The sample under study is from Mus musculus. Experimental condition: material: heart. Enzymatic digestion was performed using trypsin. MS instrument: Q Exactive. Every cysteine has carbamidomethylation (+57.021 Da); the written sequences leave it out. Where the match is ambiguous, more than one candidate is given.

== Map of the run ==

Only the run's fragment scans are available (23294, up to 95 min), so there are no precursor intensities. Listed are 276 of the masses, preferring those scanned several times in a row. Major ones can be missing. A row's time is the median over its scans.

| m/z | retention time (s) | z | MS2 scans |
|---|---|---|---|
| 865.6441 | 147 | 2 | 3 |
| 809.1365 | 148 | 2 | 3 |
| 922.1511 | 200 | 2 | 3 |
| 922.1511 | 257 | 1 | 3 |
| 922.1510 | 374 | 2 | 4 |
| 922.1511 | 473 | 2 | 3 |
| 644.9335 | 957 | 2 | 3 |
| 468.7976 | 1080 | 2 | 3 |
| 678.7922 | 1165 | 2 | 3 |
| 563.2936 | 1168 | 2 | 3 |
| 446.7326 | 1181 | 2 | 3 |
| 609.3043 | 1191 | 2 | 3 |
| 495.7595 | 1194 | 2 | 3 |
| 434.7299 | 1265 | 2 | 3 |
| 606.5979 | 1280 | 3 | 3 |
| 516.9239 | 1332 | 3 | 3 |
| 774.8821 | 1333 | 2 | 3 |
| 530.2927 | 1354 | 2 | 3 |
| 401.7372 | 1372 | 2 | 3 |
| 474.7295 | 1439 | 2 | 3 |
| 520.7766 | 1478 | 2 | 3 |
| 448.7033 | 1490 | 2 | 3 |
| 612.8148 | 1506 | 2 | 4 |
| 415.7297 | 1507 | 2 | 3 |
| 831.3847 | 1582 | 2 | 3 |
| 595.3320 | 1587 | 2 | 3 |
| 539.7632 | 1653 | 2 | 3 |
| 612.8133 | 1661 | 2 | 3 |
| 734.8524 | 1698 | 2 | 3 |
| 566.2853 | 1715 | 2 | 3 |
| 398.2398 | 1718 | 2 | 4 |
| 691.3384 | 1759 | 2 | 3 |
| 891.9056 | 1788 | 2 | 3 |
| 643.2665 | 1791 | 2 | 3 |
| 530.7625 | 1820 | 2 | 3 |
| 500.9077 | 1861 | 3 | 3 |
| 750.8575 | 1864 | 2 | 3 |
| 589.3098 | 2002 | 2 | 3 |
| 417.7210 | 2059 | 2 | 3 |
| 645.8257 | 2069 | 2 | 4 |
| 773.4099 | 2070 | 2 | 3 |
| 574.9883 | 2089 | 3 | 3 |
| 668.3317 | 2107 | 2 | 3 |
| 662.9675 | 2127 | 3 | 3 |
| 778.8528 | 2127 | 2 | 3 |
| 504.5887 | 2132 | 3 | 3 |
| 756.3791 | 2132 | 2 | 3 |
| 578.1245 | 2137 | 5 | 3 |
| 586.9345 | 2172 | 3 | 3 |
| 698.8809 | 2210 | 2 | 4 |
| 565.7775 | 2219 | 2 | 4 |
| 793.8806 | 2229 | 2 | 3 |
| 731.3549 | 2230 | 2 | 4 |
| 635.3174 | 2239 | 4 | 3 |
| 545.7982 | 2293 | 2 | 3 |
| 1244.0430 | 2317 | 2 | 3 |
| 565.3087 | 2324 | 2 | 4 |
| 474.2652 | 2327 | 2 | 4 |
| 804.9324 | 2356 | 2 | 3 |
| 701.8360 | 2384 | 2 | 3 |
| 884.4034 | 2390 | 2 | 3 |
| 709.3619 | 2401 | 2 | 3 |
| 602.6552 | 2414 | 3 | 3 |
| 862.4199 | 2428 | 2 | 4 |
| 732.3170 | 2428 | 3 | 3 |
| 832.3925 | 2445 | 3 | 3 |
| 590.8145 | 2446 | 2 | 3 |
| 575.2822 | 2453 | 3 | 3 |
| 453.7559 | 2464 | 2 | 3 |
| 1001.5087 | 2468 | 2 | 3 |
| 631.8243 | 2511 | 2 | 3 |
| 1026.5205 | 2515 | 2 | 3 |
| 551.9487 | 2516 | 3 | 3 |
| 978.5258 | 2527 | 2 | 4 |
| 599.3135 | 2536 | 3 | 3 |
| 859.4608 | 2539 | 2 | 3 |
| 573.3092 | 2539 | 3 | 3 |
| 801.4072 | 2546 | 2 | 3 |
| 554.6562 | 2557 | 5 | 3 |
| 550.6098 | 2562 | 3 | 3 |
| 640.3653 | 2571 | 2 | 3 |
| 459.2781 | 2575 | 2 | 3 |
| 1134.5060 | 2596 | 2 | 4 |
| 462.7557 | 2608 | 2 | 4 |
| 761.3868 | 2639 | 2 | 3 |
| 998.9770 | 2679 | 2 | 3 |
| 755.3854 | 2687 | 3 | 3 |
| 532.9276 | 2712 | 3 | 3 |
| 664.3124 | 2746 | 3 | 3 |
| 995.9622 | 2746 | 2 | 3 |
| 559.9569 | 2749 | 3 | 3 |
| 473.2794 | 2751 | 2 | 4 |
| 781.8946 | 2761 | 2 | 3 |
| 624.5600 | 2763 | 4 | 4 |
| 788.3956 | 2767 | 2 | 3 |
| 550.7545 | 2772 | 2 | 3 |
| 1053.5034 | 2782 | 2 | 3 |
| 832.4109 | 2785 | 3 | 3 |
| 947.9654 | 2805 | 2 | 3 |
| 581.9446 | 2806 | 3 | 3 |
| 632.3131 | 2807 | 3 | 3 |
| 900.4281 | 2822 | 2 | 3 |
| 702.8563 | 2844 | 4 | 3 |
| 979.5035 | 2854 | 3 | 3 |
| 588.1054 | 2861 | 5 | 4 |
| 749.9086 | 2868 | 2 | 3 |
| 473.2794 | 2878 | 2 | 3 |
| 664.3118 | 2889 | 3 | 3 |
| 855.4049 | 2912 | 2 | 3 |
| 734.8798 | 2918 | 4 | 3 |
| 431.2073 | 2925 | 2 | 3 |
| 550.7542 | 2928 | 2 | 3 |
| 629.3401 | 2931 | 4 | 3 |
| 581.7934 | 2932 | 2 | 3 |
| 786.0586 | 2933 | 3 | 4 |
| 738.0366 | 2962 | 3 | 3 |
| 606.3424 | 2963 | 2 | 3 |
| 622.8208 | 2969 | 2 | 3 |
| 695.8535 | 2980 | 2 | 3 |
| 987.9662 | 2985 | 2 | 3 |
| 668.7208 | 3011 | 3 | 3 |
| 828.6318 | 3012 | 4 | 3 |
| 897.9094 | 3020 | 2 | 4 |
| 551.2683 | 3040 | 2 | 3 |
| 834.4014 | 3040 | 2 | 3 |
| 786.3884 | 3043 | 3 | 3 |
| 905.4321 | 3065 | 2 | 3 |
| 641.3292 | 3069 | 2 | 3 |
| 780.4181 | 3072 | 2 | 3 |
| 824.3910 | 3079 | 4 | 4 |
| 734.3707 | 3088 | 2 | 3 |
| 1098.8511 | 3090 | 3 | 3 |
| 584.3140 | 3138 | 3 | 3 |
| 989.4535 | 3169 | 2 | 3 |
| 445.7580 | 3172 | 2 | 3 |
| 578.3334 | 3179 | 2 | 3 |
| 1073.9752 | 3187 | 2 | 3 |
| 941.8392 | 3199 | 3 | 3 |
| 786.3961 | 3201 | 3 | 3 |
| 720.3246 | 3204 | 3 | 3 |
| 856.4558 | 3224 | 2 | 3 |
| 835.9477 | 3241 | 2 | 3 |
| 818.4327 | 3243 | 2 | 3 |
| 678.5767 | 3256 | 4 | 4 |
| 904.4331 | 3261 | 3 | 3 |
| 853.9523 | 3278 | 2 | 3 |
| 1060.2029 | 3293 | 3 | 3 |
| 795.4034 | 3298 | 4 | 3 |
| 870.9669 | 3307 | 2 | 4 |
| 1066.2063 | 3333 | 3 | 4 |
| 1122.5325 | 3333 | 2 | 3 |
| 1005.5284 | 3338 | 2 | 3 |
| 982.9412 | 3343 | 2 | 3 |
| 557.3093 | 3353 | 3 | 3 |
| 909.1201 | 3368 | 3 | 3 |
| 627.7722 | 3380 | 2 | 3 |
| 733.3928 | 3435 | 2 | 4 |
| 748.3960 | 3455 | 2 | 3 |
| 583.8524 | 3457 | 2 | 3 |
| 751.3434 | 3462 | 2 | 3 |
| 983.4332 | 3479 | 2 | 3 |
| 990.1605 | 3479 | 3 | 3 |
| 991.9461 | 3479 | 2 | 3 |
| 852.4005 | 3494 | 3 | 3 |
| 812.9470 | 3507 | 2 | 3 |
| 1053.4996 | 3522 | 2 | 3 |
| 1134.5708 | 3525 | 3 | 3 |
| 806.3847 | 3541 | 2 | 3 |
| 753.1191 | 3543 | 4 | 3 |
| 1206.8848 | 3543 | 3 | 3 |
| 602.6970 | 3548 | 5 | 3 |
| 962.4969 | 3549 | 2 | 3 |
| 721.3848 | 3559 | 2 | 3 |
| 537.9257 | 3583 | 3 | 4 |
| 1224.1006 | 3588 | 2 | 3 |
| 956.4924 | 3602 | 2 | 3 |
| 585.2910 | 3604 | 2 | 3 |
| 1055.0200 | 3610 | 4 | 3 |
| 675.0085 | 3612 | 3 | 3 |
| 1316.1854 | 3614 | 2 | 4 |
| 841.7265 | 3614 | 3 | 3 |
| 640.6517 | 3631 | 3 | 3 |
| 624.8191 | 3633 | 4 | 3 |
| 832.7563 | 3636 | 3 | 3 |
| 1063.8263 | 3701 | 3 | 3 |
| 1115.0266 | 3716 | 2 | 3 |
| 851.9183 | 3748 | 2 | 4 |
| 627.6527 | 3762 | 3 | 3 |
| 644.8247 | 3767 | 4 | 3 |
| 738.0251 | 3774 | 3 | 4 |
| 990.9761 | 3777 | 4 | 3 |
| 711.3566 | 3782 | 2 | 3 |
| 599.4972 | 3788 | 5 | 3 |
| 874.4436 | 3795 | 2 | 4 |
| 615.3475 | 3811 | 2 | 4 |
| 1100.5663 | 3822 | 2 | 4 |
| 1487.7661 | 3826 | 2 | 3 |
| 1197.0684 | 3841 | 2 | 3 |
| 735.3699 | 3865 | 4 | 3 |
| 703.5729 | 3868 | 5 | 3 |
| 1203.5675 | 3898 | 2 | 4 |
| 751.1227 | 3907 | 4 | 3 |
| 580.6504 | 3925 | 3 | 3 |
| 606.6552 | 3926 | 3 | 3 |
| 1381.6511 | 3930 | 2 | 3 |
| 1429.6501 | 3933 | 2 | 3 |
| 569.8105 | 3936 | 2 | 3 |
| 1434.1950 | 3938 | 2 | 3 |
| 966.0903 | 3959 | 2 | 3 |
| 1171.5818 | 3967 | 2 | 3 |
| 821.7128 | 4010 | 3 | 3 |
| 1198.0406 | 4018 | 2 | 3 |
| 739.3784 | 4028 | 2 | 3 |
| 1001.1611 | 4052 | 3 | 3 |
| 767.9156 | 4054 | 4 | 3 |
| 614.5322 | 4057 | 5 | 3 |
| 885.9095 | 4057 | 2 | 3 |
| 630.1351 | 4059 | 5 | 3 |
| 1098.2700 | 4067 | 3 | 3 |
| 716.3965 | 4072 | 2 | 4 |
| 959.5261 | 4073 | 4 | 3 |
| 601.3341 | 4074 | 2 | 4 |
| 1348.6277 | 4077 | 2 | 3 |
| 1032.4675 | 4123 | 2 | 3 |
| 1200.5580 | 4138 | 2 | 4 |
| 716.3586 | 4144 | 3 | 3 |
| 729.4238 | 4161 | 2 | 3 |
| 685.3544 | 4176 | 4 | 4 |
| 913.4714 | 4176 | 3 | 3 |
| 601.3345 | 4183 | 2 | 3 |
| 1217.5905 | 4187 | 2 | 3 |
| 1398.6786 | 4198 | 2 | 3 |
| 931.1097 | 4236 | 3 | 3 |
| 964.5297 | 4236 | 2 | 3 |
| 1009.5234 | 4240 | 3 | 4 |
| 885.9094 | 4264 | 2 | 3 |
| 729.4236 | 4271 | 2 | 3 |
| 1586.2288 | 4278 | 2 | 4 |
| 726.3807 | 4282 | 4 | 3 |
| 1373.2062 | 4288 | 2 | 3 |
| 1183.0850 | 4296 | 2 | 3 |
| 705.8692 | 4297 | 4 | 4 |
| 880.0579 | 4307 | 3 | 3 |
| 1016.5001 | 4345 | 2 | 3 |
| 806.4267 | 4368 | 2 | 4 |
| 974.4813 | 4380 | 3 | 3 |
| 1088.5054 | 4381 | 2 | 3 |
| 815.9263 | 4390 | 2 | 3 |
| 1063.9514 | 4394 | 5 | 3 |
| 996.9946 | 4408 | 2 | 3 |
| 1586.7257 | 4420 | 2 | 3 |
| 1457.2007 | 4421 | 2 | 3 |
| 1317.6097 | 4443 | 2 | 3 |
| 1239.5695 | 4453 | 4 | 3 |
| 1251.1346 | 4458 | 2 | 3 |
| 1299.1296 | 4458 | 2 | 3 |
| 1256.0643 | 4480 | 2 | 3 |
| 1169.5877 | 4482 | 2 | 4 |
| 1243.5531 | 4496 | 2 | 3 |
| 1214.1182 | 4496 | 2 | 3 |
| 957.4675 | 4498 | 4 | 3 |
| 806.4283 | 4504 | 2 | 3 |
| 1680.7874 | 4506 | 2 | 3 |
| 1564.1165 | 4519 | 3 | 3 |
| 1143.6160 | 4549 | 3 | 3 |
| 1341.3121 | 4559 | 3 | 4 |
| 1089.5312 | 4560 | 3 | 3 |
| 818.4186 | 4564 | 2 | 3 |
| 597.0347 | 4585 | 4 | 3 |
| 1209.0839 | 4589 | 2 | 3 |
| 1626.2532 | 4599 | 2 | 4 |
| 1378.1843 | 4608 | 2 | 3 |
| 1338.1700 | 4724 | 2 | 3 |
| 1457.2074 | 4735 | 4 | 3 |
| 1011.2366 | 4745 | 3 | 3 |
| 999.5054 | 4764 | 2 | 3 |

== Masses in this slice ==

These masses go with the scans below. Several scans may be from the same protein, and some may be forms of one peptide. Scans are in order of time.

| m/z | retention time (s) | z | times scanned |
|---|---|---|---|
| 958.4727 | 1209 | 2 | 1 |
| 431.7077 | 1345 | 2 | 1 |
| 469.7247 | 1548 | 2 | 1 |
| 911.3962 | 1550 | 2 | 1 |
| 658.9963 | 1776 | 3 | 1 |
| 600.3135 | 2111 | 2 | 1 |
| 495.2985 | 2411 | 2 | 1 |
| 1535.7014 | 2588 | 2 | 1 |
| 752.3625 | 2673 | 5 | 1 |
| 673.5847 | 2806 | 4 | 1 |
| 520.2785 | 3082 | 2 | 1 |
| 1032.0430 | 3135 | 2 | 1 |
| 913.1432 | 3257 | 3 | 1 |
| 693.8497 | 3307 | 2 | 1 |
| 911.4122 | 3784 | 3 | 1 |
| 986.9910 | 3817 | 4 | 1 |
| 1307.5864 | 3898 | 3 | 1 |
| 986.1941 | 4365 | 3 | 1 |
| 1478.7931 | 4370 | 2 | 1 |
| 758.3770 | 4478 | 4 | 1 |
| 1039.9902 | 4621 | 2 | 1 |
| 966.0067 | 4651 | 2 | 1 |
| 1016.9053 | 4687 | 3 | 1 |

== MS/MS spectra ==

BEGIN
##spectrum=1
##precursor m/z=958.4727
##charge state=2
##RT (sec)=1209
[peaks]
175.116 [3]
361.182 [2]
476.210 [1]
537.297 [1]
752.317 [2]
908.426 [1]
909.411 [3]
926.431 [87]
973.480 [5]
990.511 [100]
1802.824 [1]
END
Top hit: [Acetyl]-MATEIGSPPRFFHMPR, 50%
Source protein: pre-mRNA 3' end processing protein WDR33 (Wdr33, Q8K4P0), if the peptide is right
Matched peaks:
  175.116 y(1)
  908.426 b(9)-18
  926.431 b(9)
  973.480 y(7)-17
  990.511 y(7)

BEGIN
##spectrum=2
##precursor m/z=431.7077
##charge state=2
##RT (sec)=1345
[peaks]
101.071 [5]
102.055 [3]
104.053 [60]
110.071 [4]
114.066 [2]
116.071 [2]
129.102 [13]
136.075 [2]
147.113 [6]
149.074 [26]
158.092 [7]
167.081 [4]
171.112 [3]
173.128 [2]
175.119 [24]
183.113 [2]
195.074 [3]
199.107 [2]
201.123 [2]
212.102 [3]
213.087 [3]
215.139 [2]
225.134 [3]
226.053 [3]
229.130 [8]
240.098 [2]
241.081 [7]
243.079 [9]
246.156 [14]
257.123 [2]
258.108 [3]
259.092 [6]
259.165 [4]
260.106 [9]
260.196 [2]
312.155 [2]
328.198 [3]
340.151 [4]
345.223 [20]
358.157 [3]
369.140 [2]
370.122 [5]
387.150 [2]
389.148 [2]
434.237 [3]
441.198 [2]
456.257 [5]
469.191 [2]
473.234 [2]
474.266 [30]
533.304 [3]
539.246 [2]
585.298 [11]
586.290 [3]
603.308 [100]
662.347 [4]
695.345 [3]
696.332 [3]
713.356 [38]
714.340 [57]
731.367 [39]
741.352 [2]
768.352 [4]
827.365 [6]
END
Top hit: MQEEVAR, 99%
Source protein: Plectin (Plec, Q9QXS1)
Matched peaks:
  101.071 imm Q
  102.055 imm E
  104.053 imm M
  158.092 y(1)-17
  171.112 int VA
  175.119 y(1)
  229.130 y(2)-17
  240.098 int QE-18
  241.081 int EE-18
  243.079 b(2)-17
  246.156 y(2)
  258.108 int QE
  259.092 int EE
  260.106 b(2)
  328.198 y(3)-17
  345.223 y(3)
  369.140 int QEE-18
  387.150 int QEE
  389.148 b(3)
  456.257 y(4)-18
  474.266 y(4)
  585.298 y(5)-18
  603.308 y(5)
  713.356 y(6)-18
  714.340 y(6)-17
  731.367 y(6)

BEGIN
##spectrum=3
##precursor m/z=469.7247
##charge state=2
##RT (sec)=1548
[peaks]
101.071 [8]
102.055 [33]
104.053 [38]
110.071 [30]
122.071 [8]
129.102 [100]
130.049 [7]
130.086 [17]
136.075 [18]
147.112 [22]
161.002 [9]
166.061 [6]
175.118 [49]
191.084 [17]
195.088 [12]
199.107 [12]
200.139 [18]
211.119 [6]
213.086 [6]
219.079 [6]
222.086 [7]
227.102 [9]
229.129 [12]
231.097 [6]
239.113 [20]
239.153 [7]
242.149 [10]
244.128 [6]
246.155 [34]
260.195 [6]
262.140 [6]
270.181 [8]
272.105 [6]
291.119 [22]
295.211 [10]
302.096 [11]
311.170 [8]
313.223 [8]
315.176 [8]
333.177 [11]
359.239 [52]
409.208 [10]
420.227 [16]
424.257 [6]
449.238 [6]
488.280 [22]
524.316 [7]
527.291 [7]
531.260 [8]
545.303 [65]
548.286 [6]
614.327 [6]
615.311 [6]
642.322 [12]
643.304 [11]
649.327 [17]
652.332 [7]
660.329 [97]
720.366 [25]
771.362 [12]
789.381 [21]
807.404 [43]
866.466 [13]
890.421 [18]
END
Top hit: MSATQCLK, 99%
Source protein: Myosin light chain kinase 3 (Mylk3, Q3UIZ8)
Matched peaks:
  101.071 imm Q
  104.053 imm M
  129.102 y(1)-18
  130.086 y(1)-17
  147.112 y(1)
  191.084 a(2)
  219.079 b(2)
  260.195 y(2)
  272.105 b(3)-18
  420.227 y(3)
  531.260 y(4)-17
  548.286 y(4)
  649.327 y(5)
  720.366 y(6)
  789.381 y(7)-18
  807.404 y(7)

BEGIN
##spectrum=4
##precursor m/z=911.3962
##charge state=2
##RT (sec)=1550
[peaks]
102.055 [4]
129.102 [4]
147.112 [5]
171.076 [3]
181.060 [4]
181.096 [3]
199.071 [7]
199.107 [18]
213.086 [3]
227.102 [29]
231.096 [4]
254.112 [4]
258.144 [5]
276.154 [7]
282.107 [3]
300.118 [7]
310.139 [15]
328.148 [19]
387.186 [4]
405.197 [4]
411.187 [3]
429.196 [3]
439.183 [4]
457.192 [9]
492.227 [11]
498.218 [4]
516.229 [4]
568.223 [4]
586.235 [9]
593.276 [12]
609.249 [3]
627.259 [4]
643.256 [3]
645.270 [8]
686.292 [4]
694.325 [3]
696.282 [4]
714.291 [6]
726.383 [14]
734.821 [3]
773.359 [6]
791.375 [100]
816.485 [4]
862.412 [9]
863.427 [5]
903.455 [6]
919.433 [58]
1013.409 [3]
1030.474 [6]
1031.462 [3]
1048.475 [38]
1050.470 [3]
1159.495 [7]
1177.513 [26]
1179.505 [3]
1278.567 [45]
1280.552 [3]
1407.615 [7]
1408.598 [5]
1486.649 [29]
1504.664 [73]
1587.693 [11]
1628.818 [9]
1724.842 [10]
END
Top hit: ESTPETEEGAPTTSEEK, 99%
Source protein: Small muscular protein (Smpx, Q9DC77)
Matched peaks:
  102.055 a(1)
  129.102 y(1)-18
  147.112 y(1)
  181.096 int TP-18
  199.071 b(2)-18
  199.107 int TP
  213.086 int ET-18
  227.102 int PE
  231.096 int ET
  258.144 y(2)-18
  276.154 y(2)
  300.118 b(3)-18
  310.139 int TPE-18
  328.148 int TPE
  387.186 y(3)-18
  405.197 y(3)
  429.196 int TPET
  457.192 int PETE
  492.227 y(4)
  516.229 y(10)-17^2
  586.235 int PETEE
  593.276 y(5)
  627.259 b(6)-18
  643.256 int PETEEG
  645.270 b(6)
  694.325 y(6)
  773.359 y(7)-18
  791.375 y(7)
  862.412 y(8)
  919.433 y(9)
  1013.409 b(10)-18
  1030.474 y(10)-18
  1048.475 y(10)
  1177.513 y(11)
  1278.567 y(12)
  1407.615 y(13)
  1486.649 y(14)-18
  1504.664 y(14)
  1587.693 y(15)-18

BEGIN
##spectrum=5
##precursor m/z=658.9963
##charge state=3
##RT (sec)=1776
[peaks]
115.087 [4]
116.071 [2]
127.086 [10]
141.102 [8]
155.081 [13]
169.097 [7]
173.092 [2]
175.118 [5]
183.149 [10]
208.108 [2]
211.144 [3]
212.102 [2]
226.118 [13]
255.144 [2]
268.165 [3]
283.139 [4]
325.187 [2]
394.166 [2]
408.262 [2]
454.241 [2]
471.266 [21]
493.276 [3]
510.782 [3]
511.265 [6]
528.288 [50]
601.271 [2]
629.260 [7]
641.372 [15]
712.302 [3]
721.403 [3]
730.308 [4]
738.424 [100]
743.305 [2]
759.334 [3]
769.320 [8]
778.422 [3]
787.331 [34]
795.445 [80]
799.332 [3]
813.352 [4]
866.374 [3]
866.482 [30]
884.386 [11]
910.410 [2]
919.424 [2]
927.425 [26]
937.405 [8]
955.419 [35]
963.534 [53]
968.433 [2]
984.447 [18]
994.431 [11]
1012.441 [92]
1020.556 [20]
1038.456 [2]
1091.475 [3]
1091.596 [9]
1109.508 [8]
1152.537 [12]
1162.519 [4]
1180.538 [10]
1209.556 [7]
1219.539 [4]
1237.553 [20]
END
Top hit: NGDRGETGPAGPAGPIGPAGAR, 99%
Source protein: Collagen alpha-1(I) chain (Col1a1, P11087)
Matched peaks:
  127.086 int GP-28
  141.102 int PA-28
  155.081 int GP
  169.097 int PA
  175.118 y(1)
  183.149 int PI-28
  211.144 int PI
  226.118 int GPA
  268.165 int GPI
  283.139 int GPAG
  325.187 int GPIG
  394.166 b(8)^2
  454.241 y(5)-17
  471.266 y(5)
  493.276 int PAGPIG
  510.782 y(12)^2
  511.265 y(6)-17
  528.288 y(6)
  601.271 a(6)
  629.260 b(6)
  641.372 y(7)
  712.302 b(7)-18
  721.403 y(8)-17
  730.308 b(7)
  738.424 y(8)
  759.334 a(8)
  769.320 b(8)-18
  778.422 y(9)-17
  787.331 b(8)
  795.445 y(9)
  866.374 b(9)-18
  866.482 y(10)
  884.386 b(9)
  927.425 a(10)
  937.405 b(10)-18
  955.419 b(10)
  963.534 y(11)
  984.447 a(11)
  994.431 b(11)-18
  1012.441 b(11)
  1020.556 y(12)
  1091.475 b(12)-18
  1091.596 y(13)
  1152.537 a(13)
  1162.519 b(13)-18
  1180.538 b(13)
  1209.556 a(14)
  1219.539 b(14)-18
  1237.553 b(14)

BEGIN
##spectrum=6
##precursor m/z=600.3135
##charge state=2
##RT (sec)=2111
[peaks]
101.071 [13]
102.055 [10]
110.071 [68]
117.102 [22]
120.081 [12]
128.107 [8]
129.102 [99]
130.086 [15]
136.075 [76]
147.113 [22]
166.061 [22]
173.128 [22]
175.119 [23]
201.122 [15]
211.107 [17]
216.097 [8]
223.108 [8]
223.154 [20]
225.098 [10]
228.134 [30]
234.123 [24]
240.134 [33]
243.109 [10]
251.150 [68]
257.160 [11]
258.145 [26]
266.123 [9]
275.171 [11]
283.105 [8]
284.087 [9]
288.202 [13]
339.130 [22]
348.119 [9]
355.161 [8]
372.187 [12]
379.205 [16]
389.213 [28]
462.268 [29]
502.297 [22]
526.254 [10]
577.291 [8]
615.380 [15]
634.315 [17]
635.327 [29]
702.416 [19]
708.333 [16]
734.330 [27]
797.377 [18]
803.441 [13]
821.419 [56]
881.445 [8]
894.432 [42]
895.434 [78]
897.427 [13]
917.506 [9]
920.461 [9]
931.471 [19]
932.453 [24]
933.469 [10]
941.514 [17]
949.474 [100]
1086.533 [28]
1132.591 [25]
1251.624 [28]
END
Top hit: LHQLMDLSSR, 99%
Source protein: Heat shock 70 kDa protein 12B (Hspa12b, Q9CZJ2)
Matched peaks:
  101.071 imm Q
  110.071 imm H
  175.119 y(1)
  223.154 a(2)
  251.150 b(2)
  379.205 b(3)
  462.268 y(4)
  577.291 y(5)
  708.333 y(6)
  821.419 y(7)
  920.461 b(8)-18
  931.471 y(8)-18
  932.453 y(8)-17
  949.474 y(8)
  1086.533 y(9)

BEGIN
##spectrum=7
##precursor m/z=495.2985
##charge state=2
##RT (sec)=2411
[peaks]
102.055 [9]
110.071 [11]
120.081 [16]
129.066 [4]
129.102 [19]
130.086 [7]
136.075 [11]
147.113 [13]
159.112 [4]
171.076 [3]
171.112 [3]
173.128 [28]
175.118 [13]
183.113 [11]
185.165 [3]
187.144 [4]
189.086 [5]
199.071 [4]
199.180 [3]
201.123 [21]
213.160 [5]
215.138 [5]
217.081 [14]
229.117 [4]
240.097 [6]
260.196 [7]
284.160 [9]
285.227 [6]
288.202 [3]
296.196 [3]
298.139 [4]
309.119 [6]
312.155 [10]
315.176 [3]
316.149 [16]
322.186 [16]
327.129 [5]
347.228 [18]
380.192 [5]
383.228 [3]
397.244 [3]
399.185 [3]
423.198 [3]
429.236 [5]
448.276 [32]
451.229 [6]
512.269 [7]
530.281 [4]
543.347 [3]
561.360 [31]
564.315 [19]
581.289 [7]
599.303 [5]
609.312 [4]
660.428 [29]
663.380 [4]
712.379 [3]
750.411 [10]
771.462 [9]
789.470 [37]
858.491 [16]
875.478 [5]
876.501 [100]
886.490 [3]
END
Top hit: ISEVLTSLK, 99%
Source protein: Myosin light chain kinase 3 (Mylk3, Q3UIZ8)
Matched peaks:
  102.055 imm E
  129.102 y(1)-18
  130.086 y(1)-17
  147.113 y(1)
  171.076 int TS-18
  173.128 a(2)
  183.113 b(2)-18
  185.165 int VL-28
  187.144 int LT-28
  189.086 int TS
  199.071 int SE-18
  201.123 b(2)
  213.160 int VL
  215.138 int LT
  217.081 int SE
  229.117 int EV
  260.196 y(2)
  298.139 int SEV-18
  312.155 b(3)-18
  316.149 int SEV
  347.228 y(3)
  429.236 b(4)
  448.276 y(4)
  543.347 y(5)-18
  561.360 y(5)
  660.428 y(6)
  712.379 b(7)-18
  771.462 y(7)-18
  789.470 y(7)
  858.491 y(8)-18
  876.501 y(8)

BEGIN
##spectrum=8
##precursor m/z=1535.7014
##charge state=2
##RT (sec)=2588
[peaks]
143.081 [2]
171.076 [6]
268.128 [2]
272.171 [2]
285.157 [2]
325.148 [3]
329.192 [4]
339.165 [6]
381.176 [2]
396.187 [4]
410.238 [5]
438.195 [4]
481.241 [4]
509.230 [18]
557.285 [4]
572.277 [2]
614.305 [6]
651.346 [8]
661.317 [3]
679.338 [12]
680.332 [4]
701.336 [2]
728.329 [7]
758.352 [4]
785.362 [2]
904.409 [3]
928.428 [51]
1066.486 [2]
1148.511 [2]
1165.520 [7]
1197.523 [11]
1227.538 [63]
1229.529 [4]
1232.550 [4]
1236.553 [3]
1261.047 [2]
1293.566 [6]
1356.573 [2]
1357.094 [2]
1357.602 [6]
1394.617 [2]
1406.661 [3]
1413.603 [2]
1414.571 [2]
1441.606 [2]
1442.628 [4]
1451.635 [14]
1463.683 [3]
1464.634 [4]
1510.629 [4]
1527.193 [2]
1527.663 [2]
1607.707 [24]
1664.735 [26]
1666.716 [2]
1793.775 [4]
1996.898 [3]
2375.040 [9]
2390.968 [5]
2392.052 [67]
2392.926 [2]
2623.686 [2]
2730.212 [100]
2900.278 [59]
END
Top hit: GLP[Oxidation]GPP[Oxidation]GAP[Oxidation]GPQGFQGPPGEP[Oxidation]GEP[Oxidation]GGSGPMGPR, 65%; or GLP[Oxidation]GP[Oxidation]PGAP[Oxidation]GPQGFQGPPGEP[Oxidation]GEP[Oxidation]GGSGPMGPR, 5%
The site of the modification is ambiguous.
Source protein: Collagen alpha-1(I) chain (Col1a1, P11087), if the peptide is right
Matched peaks (first sequence):
  143.081 int P[Oxidation]G-28
  171.076 int P[Oxidation]G
  268.128 int P[Oxidation]GP
  272.171 y(2)
  325.148 int GPP[Oxidation]G
  329.192 y(3)
  339.165 int PP[Oxidation]GA
  381.176 int P[Oxidation]GPP[Oxidation]
  396.187 int P[Oxidation]GPQ
  438.195 int P[Oxidation]GPP[Oxidation]G
  509.230 int P[Oxidation]GPP[Oxidation]GA
  557.285 y(5)
  614.305 y(6)
  651.346 a(8)
  679.338 b(8)
  701.336 y(7)
  758.352 y(8)
  928.428 y(10)
  1227.538 y(13)
  1356.573 y(14)
  1357.094 y(29)-17^2
  1357.602 y(29)-17^2 iso1
  1406.661 b(15)
  1413.603 y(15)
  1463.683 b(16)
  1527.193 p-17^2
  1607.707 y(17)
  1664.735 y(18)
  2375.040 y(25)-17
  2392.052 y(25)
  2730.212 y(29)
  2900.278 y(31)

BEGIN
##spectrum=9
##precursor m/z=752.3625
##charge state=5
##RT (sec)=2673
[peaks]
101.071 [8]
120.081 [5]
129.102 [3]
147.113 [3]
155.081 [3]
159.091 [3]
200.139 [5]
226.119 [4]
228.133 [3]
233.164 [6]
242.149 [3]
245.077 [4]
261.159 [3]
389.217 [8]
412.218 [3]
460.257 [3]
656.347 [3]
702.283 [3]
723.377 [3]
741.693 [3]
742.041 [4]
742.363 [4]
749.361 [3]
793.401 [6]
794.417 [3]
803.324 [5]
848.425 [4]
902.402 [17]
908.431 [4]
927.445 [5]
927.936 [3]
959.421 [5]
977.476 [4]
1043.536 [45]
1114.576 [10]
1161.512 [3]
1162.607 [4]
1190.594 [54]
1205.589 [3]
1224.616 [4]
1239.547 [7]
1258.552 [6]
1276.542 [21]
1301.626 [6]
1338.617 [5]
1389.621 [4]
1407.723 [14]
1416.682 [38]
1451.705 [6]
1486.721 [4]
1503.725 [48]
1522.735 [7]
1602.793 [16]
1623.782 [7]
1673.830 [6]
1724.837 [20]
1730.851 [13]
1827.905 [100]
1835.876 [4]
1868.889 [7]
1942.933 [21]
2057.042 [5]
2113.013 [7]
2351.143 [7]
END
Top hit: DWRDETVGTTDLQQGIDPGAVSPEPGKDHAAQGPGR, 99%
Source protein: Myosin light chain kinase 3 (Mylk3, Q3UIZ8)
Matched peaks:
  101.071 imm Q
  155.081 int PG
  159.091 imm W
  226.119 int PGA
  228.133 int GAV
  242.149 int LQ
  245.077 int DE
  412.218 int EPGK
  656.347 y(7)
  702.283 b(5)
  793.401 y(8)
  803.324 b(6)
  902.402 b(7)
  908.431 y(9)
  959.421 b(8)
  1161.512 b(10)
  1190.594 y(12)
  1276.542 b(11)
  1301.626 y(13)-18
  1389.621 b(12)
  1416.682 y(14)
  1503.725 y(15)
  1602.793 y(16)
  1673.830 y(17)
  1730.851 y(18)
  1827.905 y(19)
  1942.933 y(20)
  2351.143 y(24)-18

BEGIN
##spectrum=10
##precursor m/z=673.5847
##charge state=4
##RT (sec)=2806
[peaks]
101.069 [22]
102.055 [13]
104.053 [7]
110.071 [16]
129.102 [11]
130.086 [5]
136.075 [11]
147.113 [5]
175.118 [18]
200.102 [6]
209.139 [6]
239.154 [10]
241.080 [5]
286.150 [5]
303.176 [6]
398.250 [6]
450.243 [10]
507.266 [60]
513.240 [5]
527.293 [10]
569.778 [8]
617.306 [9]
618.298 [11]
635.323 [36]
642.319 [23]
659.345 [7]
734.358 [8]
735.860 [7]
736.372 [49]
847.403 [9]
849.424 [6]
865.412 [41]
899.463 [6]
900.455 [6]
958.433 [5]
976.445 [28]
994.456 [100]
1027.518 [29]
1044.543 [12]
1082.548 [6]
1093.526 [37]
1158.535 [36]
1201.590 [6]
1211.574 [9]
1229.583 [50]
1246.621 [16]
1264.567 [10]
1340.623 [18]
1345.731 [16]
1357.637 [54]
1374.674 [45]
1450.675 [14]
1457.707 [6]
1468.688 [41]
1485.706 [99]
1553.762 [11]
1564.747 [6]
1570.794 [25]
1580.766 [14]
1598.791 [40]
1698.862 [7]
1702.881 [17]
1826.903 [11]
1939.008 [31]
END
Top hit: RLQEDKEQMAQQLVEETQGFQR, 99%
Source protein: Plectin (Plec, Q9QXS1)
Matched peaks:
  102.055 imm E
  104.053 imm M
  175.118 y(1)
  200.102 int AQ
  286.150 y(2)-17
  303.176 y(2)
  398.250 b(3)
  450.243 y(3)
  507.266 y(4)
  527.293 b(4)
  618.298 y(5)-17
  635.323 y(5)
  642.319 b(5)
  734.358 b(12)-18^2
  736.372 y(6)
  847.403 y(7)-18
  849.424 b(14)^2
  865.412 y(7)
  899.463 b(7)
  976.445 y(8)-18
  994.456 y(8)
  1027.518 b(8)
  1093.526 y(9)
  1201.590 a(10)
  1211.574 y(20)^2
  1229.583 b(10)
  1340.623 b(11)-17
  1357.637 b(11)
  1457.707 a(12)
  1468.688 b(12)-17
  1485.706 b(12)
  1570.794 a(13)
  1580.766 b(13)-18
  1598.791 b(13)
  1826.903 b(15)

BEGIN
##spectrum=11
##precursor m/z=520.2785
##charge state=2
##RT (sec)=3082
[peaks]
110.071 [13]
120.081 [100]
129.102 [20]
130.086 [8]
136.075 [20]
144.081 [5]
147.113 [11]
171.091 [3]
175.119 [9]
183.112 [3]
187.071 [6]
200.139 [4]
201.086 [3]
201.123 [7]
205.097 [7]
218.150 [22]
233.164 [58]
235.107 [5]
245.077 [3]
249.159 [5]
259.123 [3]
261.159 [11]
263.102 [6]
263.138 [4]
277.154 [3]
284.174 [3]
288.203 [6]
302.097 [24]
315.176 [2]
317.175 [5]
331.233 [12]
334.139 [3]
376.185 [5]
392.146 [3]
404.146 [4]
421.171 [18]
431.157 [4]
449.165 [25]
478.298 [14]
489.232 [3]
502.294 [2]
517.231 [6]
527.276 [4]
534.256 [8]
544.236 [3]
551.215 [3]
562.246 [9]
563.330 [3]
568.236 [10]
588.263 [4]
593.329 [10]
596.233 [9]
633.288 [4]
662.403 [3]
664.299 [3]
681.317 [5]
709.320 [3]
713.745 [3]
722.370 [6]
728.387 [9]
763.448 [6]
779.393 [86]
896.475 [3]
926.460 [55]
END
Top hit: IFGEDFIAK, 99%
Source protein: Heat shock 70 kDa protein 12B (Hspa12b, Q9CZJ2)
Matched peaks:
  120.081 imm F
  129.102 y(1)-18
  130.086 y(1)-17
  147.113 y(1)
  187.071 int GE
  200.139 y(2)-18
  201.123 y(2)-17
  205.097 int FG
  218.150 y(2)
  233.164 a(2)
  235.107 int DF-28
  245.077 int ED
  261.159 b(2)
  263.102 int DF
  302.097 int GED
  331.233 y(3)
  334.139 int FGE
  376.185 int DFI
  392.146 int EDF
  449.165 int FGED
  478.298 y(4)
  534.256 a(5)
  544.236 b(5)-18
  562.246 b(5)
  593.329 y(5)
  709.320 b(6)
  722.370 y(6)
  779.393 y(7)
  926.460 y(8)

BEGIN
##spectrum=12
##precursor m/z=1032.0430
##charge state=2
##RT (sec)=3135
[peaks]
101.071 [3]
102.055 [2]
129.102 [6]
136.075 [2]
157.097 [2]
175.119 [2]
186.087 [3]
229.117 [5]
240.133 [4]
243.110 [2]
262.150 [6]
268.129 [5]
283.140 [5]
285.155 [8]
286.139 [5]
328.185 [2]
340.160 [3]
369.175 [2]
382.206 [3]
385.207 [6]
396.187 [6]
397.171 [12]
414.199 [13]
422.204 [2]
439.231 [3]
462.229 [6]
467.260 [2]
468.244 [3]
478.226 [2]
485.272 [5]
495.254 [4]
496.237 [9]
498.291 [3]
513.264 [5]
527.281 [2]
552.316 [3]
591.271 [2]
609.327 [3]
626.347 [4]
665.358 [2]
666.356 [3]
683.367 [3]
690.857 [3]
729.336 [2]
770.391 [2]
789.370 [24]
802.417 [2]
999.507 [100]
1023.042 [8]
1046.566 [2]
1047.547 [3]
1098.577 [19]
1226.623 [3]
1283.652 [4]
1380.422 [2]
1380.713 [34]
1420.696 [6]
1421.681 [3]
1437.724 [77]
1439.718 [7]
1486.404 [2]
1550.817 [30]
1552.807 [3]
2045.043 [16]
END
Top hit: QGVEVLGPGQVPLPTEAESR, 99%
Source protein: Myosin light chain kinase 3 (Mylk3, Q3UIZ8)
Matched peaks:
  101.071 a(1)
  102.055 imm E
  129.102 int GV-28
  157.097 int GV
  175.119 y(1)
  186.087 b(2)
  229.117 int VE
  262.150 y(2)
  268.129 b(3)-17
  283.140 int PGQ
  285.155 b(3)
  286.139 int GVE
  328.185 int VEV
  340.160 int GPGQ
  382.206 int PGQV
  385.207 int GVEV
  396.187 b(4)-18
  397.171 b(4)-17
  414.199 b(4)
  462.229 y(4)
  485.272 a(5)
  495.254 b(5)-18
  496.237 b(5)-17
  513.264 b(5)
  591.271 y(5)
  609.327 b(6)-17
  626.347 b(6)
  665.358 b(7)-18
  683.367 b(7)
  690.857 y(13)^2
  789.370 y(7)
  999.507 y(9)
  1023.042 p-18^2
  1046.566 b(11)-18
  1047.547 b(11)-17
  1098.577 y(10)
  1226.623 y(11)
  1283.652 y(12)
  1380.713 y(13)
  1420.696 y(14)-17
  1437.724 y(14)
  1550.817 y(15)

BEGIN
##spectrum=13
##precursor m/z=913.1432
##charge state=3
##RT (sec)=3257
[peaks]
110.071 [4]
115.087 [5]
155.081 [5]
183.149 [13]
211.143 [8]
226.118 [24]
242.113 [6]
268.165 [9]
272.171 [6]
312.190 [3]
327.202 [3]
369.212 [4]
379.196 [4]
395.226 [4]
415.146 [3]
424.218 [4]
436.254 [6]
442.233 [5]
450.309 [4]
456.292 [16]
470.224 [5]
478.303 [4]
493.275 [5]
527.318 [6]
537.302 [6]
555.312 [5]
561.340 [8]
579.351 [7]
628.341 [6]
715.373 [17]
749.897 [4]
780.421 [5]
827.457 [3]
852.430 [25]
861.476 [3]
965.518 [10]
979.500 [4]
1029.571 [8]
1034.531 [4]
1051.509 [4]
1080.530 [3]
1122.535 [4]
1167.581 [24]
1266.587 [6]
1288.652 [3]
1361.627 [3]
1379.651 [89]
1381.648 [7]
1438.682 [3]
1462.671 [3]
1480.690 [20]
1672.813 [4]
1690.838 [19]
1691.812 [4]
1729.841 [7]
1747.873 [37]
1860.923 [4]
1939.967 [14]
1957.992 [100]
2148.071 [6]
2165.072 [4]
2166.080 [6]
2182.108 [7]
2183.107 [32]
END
Top hit: LSSGPLPQPLGPLTPDSDIHSGDALPR, 99%
Source protein: Myosin light chain kinase 3 (Mylk3, Q3UIZ8)
Matched peaks:
  110.071 imm H
  155.081 int GP
  183.149 int PL-28
  211.143 int PL
  226.118 int PQ
  242.113 int SGP
  268.165 int GPL
  272.171 y(2)
  312.190 int PLT
  369.212 int GPLT
  415.146 int PDSD
  424.218 b(5)-18
  436.254 int PLPQ
  442.233 b(5)
  456.292 y(4)
  478.303 int PLGPL
  493.275 int PQPLG
  527.318 a(6)
  537.302 b(6)-18
  555.312 b(6)
  579.351 int PLGPLT
  628.341 y(6)
  715.373 y(7)
  780.421 b(8)
  852.430 y(8)
  965.518 y(9)
  979.500 y(19)^2
  1029.571 b(11)-18
  1034.531 y(20)-18^2
  1080.530 y(10)
  1167.581 y(11)
  1361.627 y(13)-18
  1379.651 y(13)
  1480.690 y(14)
  1672.813 y(16)-18
  1690.838 y(16)
  1729.841 y(17)-18
  1747.873 y(17)
  1860.923 y(18)
  1939.967 y(19)-18
  1957.992 y(19)
  2165.072 y(21)-18
  2166.080 y(21)-17
  2183.107 y(21)

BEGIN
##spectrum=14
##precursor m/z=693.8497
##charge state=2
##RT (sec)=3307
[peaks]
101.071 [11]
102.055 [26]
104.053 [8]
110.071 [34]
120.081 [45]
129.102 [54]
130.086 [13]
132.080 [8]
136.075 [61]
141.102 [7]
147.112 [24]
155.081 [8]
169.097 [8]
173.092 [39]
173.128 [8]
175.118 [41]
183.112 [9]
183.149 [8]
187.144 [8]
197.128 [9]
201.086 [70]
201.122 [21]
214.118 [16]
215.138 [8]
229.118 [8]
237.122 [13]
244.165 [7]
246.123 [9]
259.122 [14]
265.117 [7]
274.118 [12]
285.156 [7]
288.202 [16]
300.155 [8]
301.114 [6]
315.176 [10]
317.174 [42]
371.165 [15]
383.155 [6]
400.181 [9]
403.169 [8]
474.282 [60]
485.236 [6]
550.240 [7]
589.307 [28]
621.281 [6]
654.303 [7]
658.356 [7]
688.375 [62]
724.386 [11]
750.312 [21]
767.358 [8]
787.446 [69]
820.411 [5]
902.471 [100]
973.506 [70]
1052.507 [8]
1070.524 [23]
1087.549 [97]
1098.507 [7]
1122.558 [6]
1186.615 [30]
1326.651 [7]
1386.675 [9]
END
Top hit: AEVNADVVDWIR, 90%
Source protein: Protein-glutamine gamma-glutamyltransferase 2 (Tgm2, P21981)
Matched peaks:
  102.055 imm E
  173.092 a(2)
  175.118 y(1)
  201.086 b(2)
  201.122 int EV-28
  214.118 int VN
  229.118 int EV
  285.156 int VNA
  288.202 y(2)
  300.155 b(3)
  301.114 int NAD
  400.181 int VNAD
  474.282 y(3)
  485.236 b(5)
  589.307 y(4)
  688.375 y(5)
  787.446 y(6)
  902.471 y(7)
  973.506 y(8)
  1070.524 y(9)-17
  1087.549 y(9)
  1186.615 y(10)

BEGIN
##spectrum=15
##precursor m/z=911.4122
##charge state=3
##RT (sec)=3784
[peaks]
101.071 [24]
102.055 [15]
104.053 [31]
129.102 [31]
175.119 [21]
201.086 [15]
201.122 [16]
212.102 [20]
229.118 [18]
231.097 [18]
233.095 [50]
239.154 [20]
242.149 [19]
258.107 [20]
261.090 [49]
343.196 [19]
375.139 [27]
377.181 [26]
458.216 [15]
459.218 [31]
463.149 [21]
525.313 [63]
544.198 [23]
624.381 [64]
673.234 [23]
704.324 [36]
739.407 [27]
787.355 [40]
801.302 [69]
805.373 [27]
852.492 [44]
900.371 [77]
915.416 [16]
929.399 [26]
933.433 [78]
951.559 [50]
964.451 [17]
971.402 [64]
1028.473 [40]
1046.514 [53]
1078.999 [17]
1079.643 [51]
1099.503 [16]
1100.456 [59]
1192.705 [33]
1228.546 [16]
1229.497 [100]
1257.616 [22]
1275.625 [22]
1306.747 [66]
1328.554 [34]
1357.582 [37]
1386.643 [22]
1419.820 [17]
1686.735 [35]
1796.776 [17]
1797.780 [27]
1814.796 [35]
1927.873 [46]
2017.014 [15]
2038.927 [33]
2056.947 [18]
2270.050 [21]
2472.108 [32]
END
Top hit: no confident match

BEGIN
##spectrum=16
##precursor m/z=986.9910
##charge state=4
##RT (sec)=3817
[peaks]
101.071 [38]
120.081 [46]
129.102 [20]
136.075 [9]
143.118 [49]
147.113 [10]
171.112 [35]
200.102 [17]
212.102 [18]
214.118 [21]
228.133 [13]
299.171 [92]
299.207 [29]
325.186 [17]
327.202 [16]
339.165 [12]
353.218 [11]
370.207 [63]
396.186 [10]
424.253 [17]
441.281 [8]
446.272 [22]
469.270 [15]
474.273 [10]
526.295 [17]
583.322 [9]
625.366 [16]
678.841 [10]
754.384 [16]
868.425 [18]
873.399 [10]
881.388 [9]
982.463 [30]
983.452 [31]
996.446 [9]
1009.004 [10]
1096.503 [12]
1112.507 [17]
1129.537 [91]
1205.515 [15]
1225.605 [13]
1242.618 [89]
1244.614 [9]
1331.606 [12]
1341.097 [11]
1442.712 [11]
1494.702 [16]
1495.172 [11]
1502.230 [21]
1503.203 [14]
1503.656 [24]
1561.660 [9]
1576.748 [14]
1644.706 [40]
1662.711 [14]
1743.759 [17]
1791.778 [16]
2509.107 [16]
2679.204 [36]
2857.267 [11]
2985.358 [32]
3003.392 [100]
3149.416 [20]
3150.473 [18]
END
Top hit: not identified

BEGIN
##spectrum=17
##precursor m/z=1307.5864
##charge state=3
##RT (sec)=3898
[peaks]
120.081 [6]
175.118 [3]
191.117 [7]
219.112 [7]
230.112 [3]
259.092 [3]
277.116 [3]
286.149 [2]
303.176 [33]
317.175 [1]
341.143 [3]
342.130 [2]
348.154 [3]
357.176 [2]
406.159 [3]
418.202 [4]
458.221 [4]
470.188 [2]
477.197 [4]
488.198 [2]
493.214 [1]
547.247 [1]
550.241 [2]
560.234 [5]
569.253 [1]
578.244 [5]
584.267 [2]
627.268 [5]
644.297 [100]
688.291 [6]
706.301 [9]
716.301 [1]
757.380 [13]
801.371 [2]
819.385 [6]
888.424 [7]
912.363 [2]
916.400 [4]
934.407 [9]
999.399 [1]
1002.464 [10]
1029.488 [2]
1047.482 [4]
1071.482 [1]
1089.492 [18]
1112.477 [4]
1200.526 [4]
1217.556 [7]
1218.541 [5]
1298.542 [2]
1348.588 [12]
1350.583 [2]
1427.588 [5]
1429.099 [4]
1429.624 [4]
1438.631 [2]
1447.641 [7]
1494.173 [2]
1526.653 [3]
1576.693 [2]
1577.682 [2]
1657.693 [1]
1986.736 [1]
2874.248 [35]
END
Top hit: AFEETQIDIPGGGSHGGSSMSLWEVMQSNMIPEDQR, 99%
Source protein: Plectin (Plec, Q9QXS1)
Matched peaks:
  120.081 imm F
  175.118 y(1)
  191.117 a(2)
  219.112 b(2)
  230.112 int TQ
  259.092 int EE
  277.116 int FE
  286.149 y(2)-17
  303.176 y(2)
  342.130 int PED
  348.154 b(3)
  357.176 int QID
  406.159 int FEE
  418.202 y(3)
  458.221 int TQID
  470.188 int PEDQ
  477.197 b(4)
  488.198 int EETQ
  493.214 int PGGGSH
  547.247 y(4)
  560.234 b(5)-18
  578.244 b(5)
  627.268 y(5)-17
  644.297 y(5)
  688.291 b(6)-18
  706.301 b(6)
  757.380 y(6)
  801.371 b(7)-18
  819.385 b(7)
  888.424 y(7)
  916.400 b(8)-18
  934.407 b(8)
  1002.464 y(8)
  1029.488 b(9)-18
  1071.482 y(9)-18
  1089.492 y(9)
  1200.526 y(10)-17
  1217.556 y(10)
  1348.588 y(11)
  1429.099 y(27)-17^2
  1494.173 y(28)^2
  1576.693 y(13)
  2874.248 y(27)

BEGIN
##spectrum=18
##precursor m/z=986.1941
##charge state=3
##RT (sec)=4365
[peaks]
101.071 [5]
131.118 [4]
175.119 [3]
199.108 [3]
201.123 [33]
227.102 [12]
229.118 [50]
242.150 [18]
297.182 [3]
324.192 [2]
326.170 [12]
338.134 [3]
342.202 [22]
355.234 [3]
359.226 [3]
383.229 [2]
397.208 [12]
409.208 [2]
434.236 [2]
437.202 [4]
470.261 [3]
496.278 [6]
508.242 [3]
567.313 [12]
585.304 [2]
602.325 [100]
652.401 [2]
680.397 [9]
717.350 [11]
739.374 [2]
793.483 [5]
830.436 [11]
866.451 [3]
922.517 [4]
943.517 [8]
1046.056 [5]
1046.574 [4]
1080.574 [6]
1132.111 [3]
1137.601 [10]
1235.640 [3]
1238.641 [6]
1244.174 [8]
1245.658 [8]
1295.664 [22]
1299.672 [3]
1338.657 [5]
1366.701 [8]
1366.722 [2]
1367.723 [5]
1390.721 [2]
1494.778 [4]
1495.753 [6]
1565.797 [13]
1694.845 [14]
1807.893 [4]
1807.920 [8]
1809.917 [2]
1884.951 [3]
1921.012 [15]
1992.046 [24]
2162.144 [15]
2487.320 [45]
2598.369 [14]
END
Top hit: DLLQPEVAVALLEAQAGTGHIIDPATSAR, 99%
Source protein: Plectin (Plec, Q9QXS1)
Matched peaks:
  101.071 imm Q
  175.119 y(1)
  199.108 int PE-28
  201.123 a(2)
  227.102 int PE
  229.118 b(2)
  242.150 int LQ
  324.192 b(3)-18
  326.170 int PEV
  342.202 b(3)
  355.234 int LLQ
  397.208 int PEVA
  434.236 y(4)
  470.261 b(4)
  496.278 int PEVAV
  567.313 b(5)
  585.304 y(6)-17
  602.325 y(6)
  717.350 y(7)
  739.374 y(15)-17^2
  830.436 y(8)
  866.451 b(8)
  943.517 y(9)
  1046.056 y(21)^2
  1080.574 y(10)
  1137.601 y(11)
  1235.640 y(25)-17^2
  1238.641 y(12)
  1244.174 y(25)^2
  1295.664 y(13)
  1299.672 y(26)-17^2
  1366.701 y(14)
  1494.778 y(15)
  1565.797 y(16)
  1694.845 y(17)
  1807.920 y(18)
  1921.012 y(19)
  1992.046 y(20)
  2162.144 y(22)
  2487.320 y(25)
  2598.369 y(26)-17

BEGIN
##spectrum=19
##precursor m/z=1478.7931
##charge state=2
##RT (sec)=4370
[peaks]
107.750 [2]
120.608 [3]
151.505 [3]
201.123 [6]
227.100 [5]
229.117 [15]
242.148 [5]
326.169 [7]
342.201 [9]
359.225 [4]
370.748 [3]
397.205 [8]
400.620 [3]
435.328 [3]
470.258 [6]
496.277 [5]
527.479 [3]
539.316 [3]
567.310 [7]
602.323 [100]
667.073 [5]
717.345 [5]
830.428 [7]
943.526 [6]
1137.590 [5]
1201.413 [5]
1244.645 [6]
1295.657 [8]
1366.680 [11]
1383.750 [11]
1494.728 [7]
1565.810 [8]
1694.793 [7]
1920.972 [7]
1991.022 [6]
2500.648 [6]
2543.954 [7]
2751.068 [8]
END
Same neutral mass as scan 18, in a different charge state and at about the same time. Recurring here: that scan's y(7), y(8), y(9), y(11), y(13), y(14), y(16) and y(19).
Top hit: DLLQPEVAVALLEAQAGTGHIIDPATSAR, 90%
Source protein: Plectin (Plec, Q9QXS1)
Matched peaks:
  201.123 a(2)
  227.100 int PE
  229.117 b(2)
  242.148 int LQ
  326.169 int PEV
  342.201 b(3)
  397.205 int PEVA
  470.258 b(4)
  496.277 int PEVAV
  539.316 a(5)
  567.310 b(5)
  602.323 y(6)
  717.345 y(7)
  830.428 y(8)
  943.526 y(9)
  1137.590 y(11)
  1295.657 y(13)
  1366.680 y(14)
  1494.728 y(15)
  1565.810 y(16)
  1920.972 y(19)

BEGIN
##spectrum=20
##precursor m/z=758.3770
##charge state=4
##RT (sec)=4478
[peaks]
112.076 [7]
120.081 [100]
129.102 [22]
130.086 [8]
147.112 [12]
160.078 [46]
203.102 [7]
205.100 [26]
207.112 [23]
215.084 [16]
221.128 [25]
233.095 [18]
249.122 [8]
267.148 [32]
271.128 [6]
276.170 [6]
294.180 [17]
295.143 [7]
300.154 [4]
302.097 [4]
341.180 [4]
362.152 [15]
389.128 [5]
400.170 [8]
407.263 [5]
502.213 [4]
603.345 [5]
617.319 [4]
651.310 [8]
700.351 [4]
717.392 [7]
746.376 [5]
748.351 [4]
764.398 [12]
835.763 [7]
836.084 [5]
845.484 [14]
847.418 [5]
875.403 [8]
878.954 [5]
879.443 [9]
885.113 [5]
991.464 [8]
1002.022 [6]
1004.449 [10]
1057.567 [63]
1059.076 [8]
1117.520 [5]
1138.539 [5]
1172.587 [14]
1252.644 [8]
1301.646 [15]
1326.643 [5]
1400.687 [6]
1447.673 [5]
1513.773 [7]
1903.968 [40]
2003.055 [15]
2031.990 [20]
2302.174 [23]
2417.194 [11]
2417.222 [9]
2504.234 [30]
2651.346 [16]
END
Top hit: MTFFSDGELVFKDIVEDPDKFYIFK, 99%
Source protein: Sarcalumenin (Srl, Q7TQ48)
Matched peaks:
  120.081 imm F
  129.102 y(1)-18
  130.086 y(1)-17
  147.112 y(1)
  205.100 a(2)
  215.084 b(2)-18
  221.128 int TF-28
  233.095 b(2)
  249.122 int TF
  267.148 int FF-28
  276.170 y(2)-18
  294.180 y(2)
  295.143 int FF
  300.154 int GEL
  302.097 int DGE
  341.180 int PDK
  362.152 b(3)-18
  389.128 int SDGE
  407.263 y(3)
  651.310 y(10)^2
  700.351 y(23)^4
  717.392 y(5)
  764.398 int PDKFYI
  845.484 y(6)
  875.403 b(22)^3
  878.954 y(14)^2
  1002.022 y(16)^2
  1057.567 y(8)
  1172.587 y(9)
  1252.644 y(21)^2
  1301.646 y(10)
  1400.687 y(11)
  1513.773 y(12)
  1903.968 y(15)
  2003.055 y(16)
  2302.174 y(19)
  2417.222 y(20)
  2504.234 y(21)
  2651.346 y(22)

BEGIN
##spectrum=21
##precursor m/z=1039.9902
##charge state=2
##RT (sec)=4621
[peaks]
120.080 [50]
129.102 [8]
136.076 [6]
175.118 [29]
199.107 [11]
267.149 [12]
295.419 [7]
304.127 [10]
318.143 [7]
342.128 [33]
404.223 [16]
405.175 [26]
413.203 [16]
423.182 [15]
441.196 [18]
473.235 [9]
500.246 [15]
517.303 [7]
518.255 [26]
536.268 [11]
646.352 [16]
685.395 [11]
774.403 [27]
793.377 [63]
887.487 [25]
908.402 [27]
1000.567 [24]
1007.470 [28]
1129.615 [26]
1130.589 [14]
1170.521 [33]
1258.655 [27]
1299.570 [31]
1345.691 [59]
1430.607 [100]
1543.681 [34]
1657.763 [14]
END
Top hit: SSFTLIMEYVDGGELFDR, 99%
Source protein: Myosin light chain kinase 3 (Mylk3, Q3UIZ8)
Matched peaks:
  120.080 imm F
  136.076 imm Y
  175.118 y(1)
  304.127 b(3)-18
  405.175 b(4)-18
  423.182 b(4)
  518.255 b(5)-18
  536.268 b(5)
  793.377 y(7)
  908.402 y(8)
  1007.470 y(9)
  1170.521 y(10)
  1299.570 y(11)
  1430.607 y(12)
  1543.681 y(13)

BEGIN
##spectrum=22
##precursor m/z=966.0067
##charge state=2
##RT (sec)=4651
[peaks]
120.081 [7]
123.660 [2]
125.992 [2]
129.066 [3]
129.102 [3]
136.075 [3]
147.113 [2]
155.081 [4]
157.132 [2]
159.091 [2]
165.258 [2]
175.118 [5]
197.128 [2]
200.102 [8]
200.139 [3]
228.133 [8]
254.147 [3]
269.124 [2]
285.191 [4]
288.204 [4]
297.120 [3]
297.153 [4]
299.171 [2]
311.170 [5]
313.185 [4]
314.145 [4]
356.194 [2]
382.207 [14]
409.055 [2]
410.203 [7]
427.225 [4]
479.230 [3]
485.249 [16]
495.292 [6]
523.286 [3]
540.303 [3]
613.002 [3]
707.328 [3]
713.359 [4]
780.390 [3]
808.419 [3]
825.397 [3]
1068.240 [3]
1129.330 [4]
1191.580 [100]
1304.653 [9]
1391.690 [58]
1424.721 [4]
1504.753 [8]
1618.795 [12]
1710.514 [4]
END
Top hit: AGALNISLPFSFIDFYR, 99%
Source protein: Heat shock 70 kDa protein 12B (Hspa12b, Q9CZJ2)
Matched peaks:
  120.081 imm F
  129.066 b(2)
  136.075 imm Y
  175.118 y(1)
  200.102 b(3)
  200.139 int LN-28
  228.133 int LN
  285.191 a(4)
  299.171 int ALN
  313.185 b(4)
  356.194 int GALN
  410.203 b(5)-17
  427.225 b(5)
  479.230 int PFSF
  485.249 y(3)
  523.286 b(6)-17
  540.303 b(6)
  713.359 y(5)
  1191.580 y(9)
  1304.653 y(10)
  1391.690 y(11)
  1504.753 y(12)
  1618.795 y(13)

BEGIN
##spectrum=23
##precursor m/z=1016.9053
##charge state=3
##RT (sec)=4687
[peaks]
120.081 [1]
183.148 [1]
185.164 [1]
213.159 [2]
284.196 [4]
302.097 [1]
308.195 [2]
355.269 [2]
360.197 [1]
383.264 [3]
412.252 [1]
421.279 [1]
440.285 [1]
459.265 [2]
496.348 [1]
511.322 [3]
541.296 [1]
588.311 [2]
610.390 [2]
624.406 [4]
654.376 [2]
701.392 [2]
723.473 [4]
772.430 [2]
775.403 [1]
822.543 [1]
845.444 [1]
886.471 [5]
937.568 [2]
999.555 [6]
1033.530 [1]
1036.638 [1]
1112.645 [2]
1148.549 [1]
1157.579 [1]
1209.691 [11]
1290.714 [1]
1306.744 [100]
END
Top hit: none found

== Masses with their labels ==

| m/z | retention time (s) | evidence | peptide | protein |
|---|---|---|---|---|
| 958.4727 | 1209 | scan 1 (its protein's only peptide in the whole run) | [Acetyl]-MATEIGSPPRFFHMPR (uncertain) | Wdr33, if the peptide is right (rests on one peptide) |
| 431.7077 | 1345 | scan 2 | MQEEVAR | Plec |
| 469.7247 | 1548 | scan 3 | MSATQCLK | Mylk3 |
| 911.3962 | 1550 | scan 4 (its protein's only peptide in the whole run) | ESTPETEEGAPTTSEEK | Smpx (rests on one peptide) |
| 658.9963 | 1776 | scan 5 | NGDRGETGPAGPAGPIGPAGAR | Col1a1 |
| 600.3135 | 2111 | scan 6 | LHQLMDLSSR | Hspa12b |
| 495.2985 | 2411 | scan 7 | ISEVLTSLK | Mylk3 |
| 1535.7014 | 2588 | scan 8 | GLP[Oxidation]GPP[Oxidation]GAP[Oxidation]GPQGFQGPPGEP[Oxidation]GEP[Oxidation]GGSGPMGPR (uncertain) | Col1a1, if the peptide is right |
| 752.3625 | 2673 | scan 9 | DWRDETVGTTDLQQGIDPGAVSPEPGKDHAAQGPGR | Mylk3 |
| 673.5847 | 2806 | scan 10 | RLQEDKEQMAQQLVEETQGFQR | Plec |
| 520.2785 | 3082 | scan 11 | IFGEDFIAK | Hspa12b |
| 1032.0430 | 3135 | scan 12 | QGVEVLGPGQVPLPTEAESR | Mylk3 |
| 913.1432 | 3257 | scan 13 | LSSGPLPQPLGPLTPDSDIHSGDALPR | Mylk3 |
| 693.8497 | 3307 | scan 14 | AEVNADVVDWIR | Tgm2 |
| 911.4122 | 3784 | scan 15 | unlabelled | - |
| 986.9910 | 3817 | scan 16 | unlabelled | - |
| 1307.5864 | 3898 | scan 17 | AFEETQIDIPGGGSHGGSSMSLWEVMQSNMIPEDQR | Plec |
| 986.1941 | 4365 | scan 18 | DLLQPEVAVALLEAQAGTGHIIDPATSAR | Plec |
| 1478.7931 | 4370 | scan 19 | DLLQPEVAVALLEAQAGTGHIIDPATSAR | Plec |
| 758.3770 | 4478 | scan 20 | MTFFSDGELVFKDIVEDPDKFYIFK | Srl |
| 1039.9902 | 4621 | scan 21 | SSFTLIMEYVDGGELFDR | Mylk3 |
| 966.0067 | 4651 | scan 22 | AGALNISLPFSFIDFYR | Hspa12b |
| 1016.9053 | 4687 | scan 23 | unlabelled | - |

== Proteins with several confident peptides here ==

- Scans 2, 10, 17, 18 and 19: 4 peptides of Plectin (Plec, Q9QXS1). These scans cover residues 1542-1548, 2490-2511, 3191-3219 and 3710-3745 of its 4691 residues.
- Scans 3, 7, 9, 12, 13 and 21: 6 peptides of Myosin light chain kinase 3 (Mylk3, Q3UIZ8). These scans cover residues 230-249, 271-279, 304-330, 411-446, 559-576 and 735-742 of its 795 residues.
- Scans 6, 11 and 22: 3 peptides of Heat shock 70 kDa protein 12B (Hspa12b, Q9CZJ2). These scans cover residues 255-264, 367-375 and 403-419 of its 685 residues.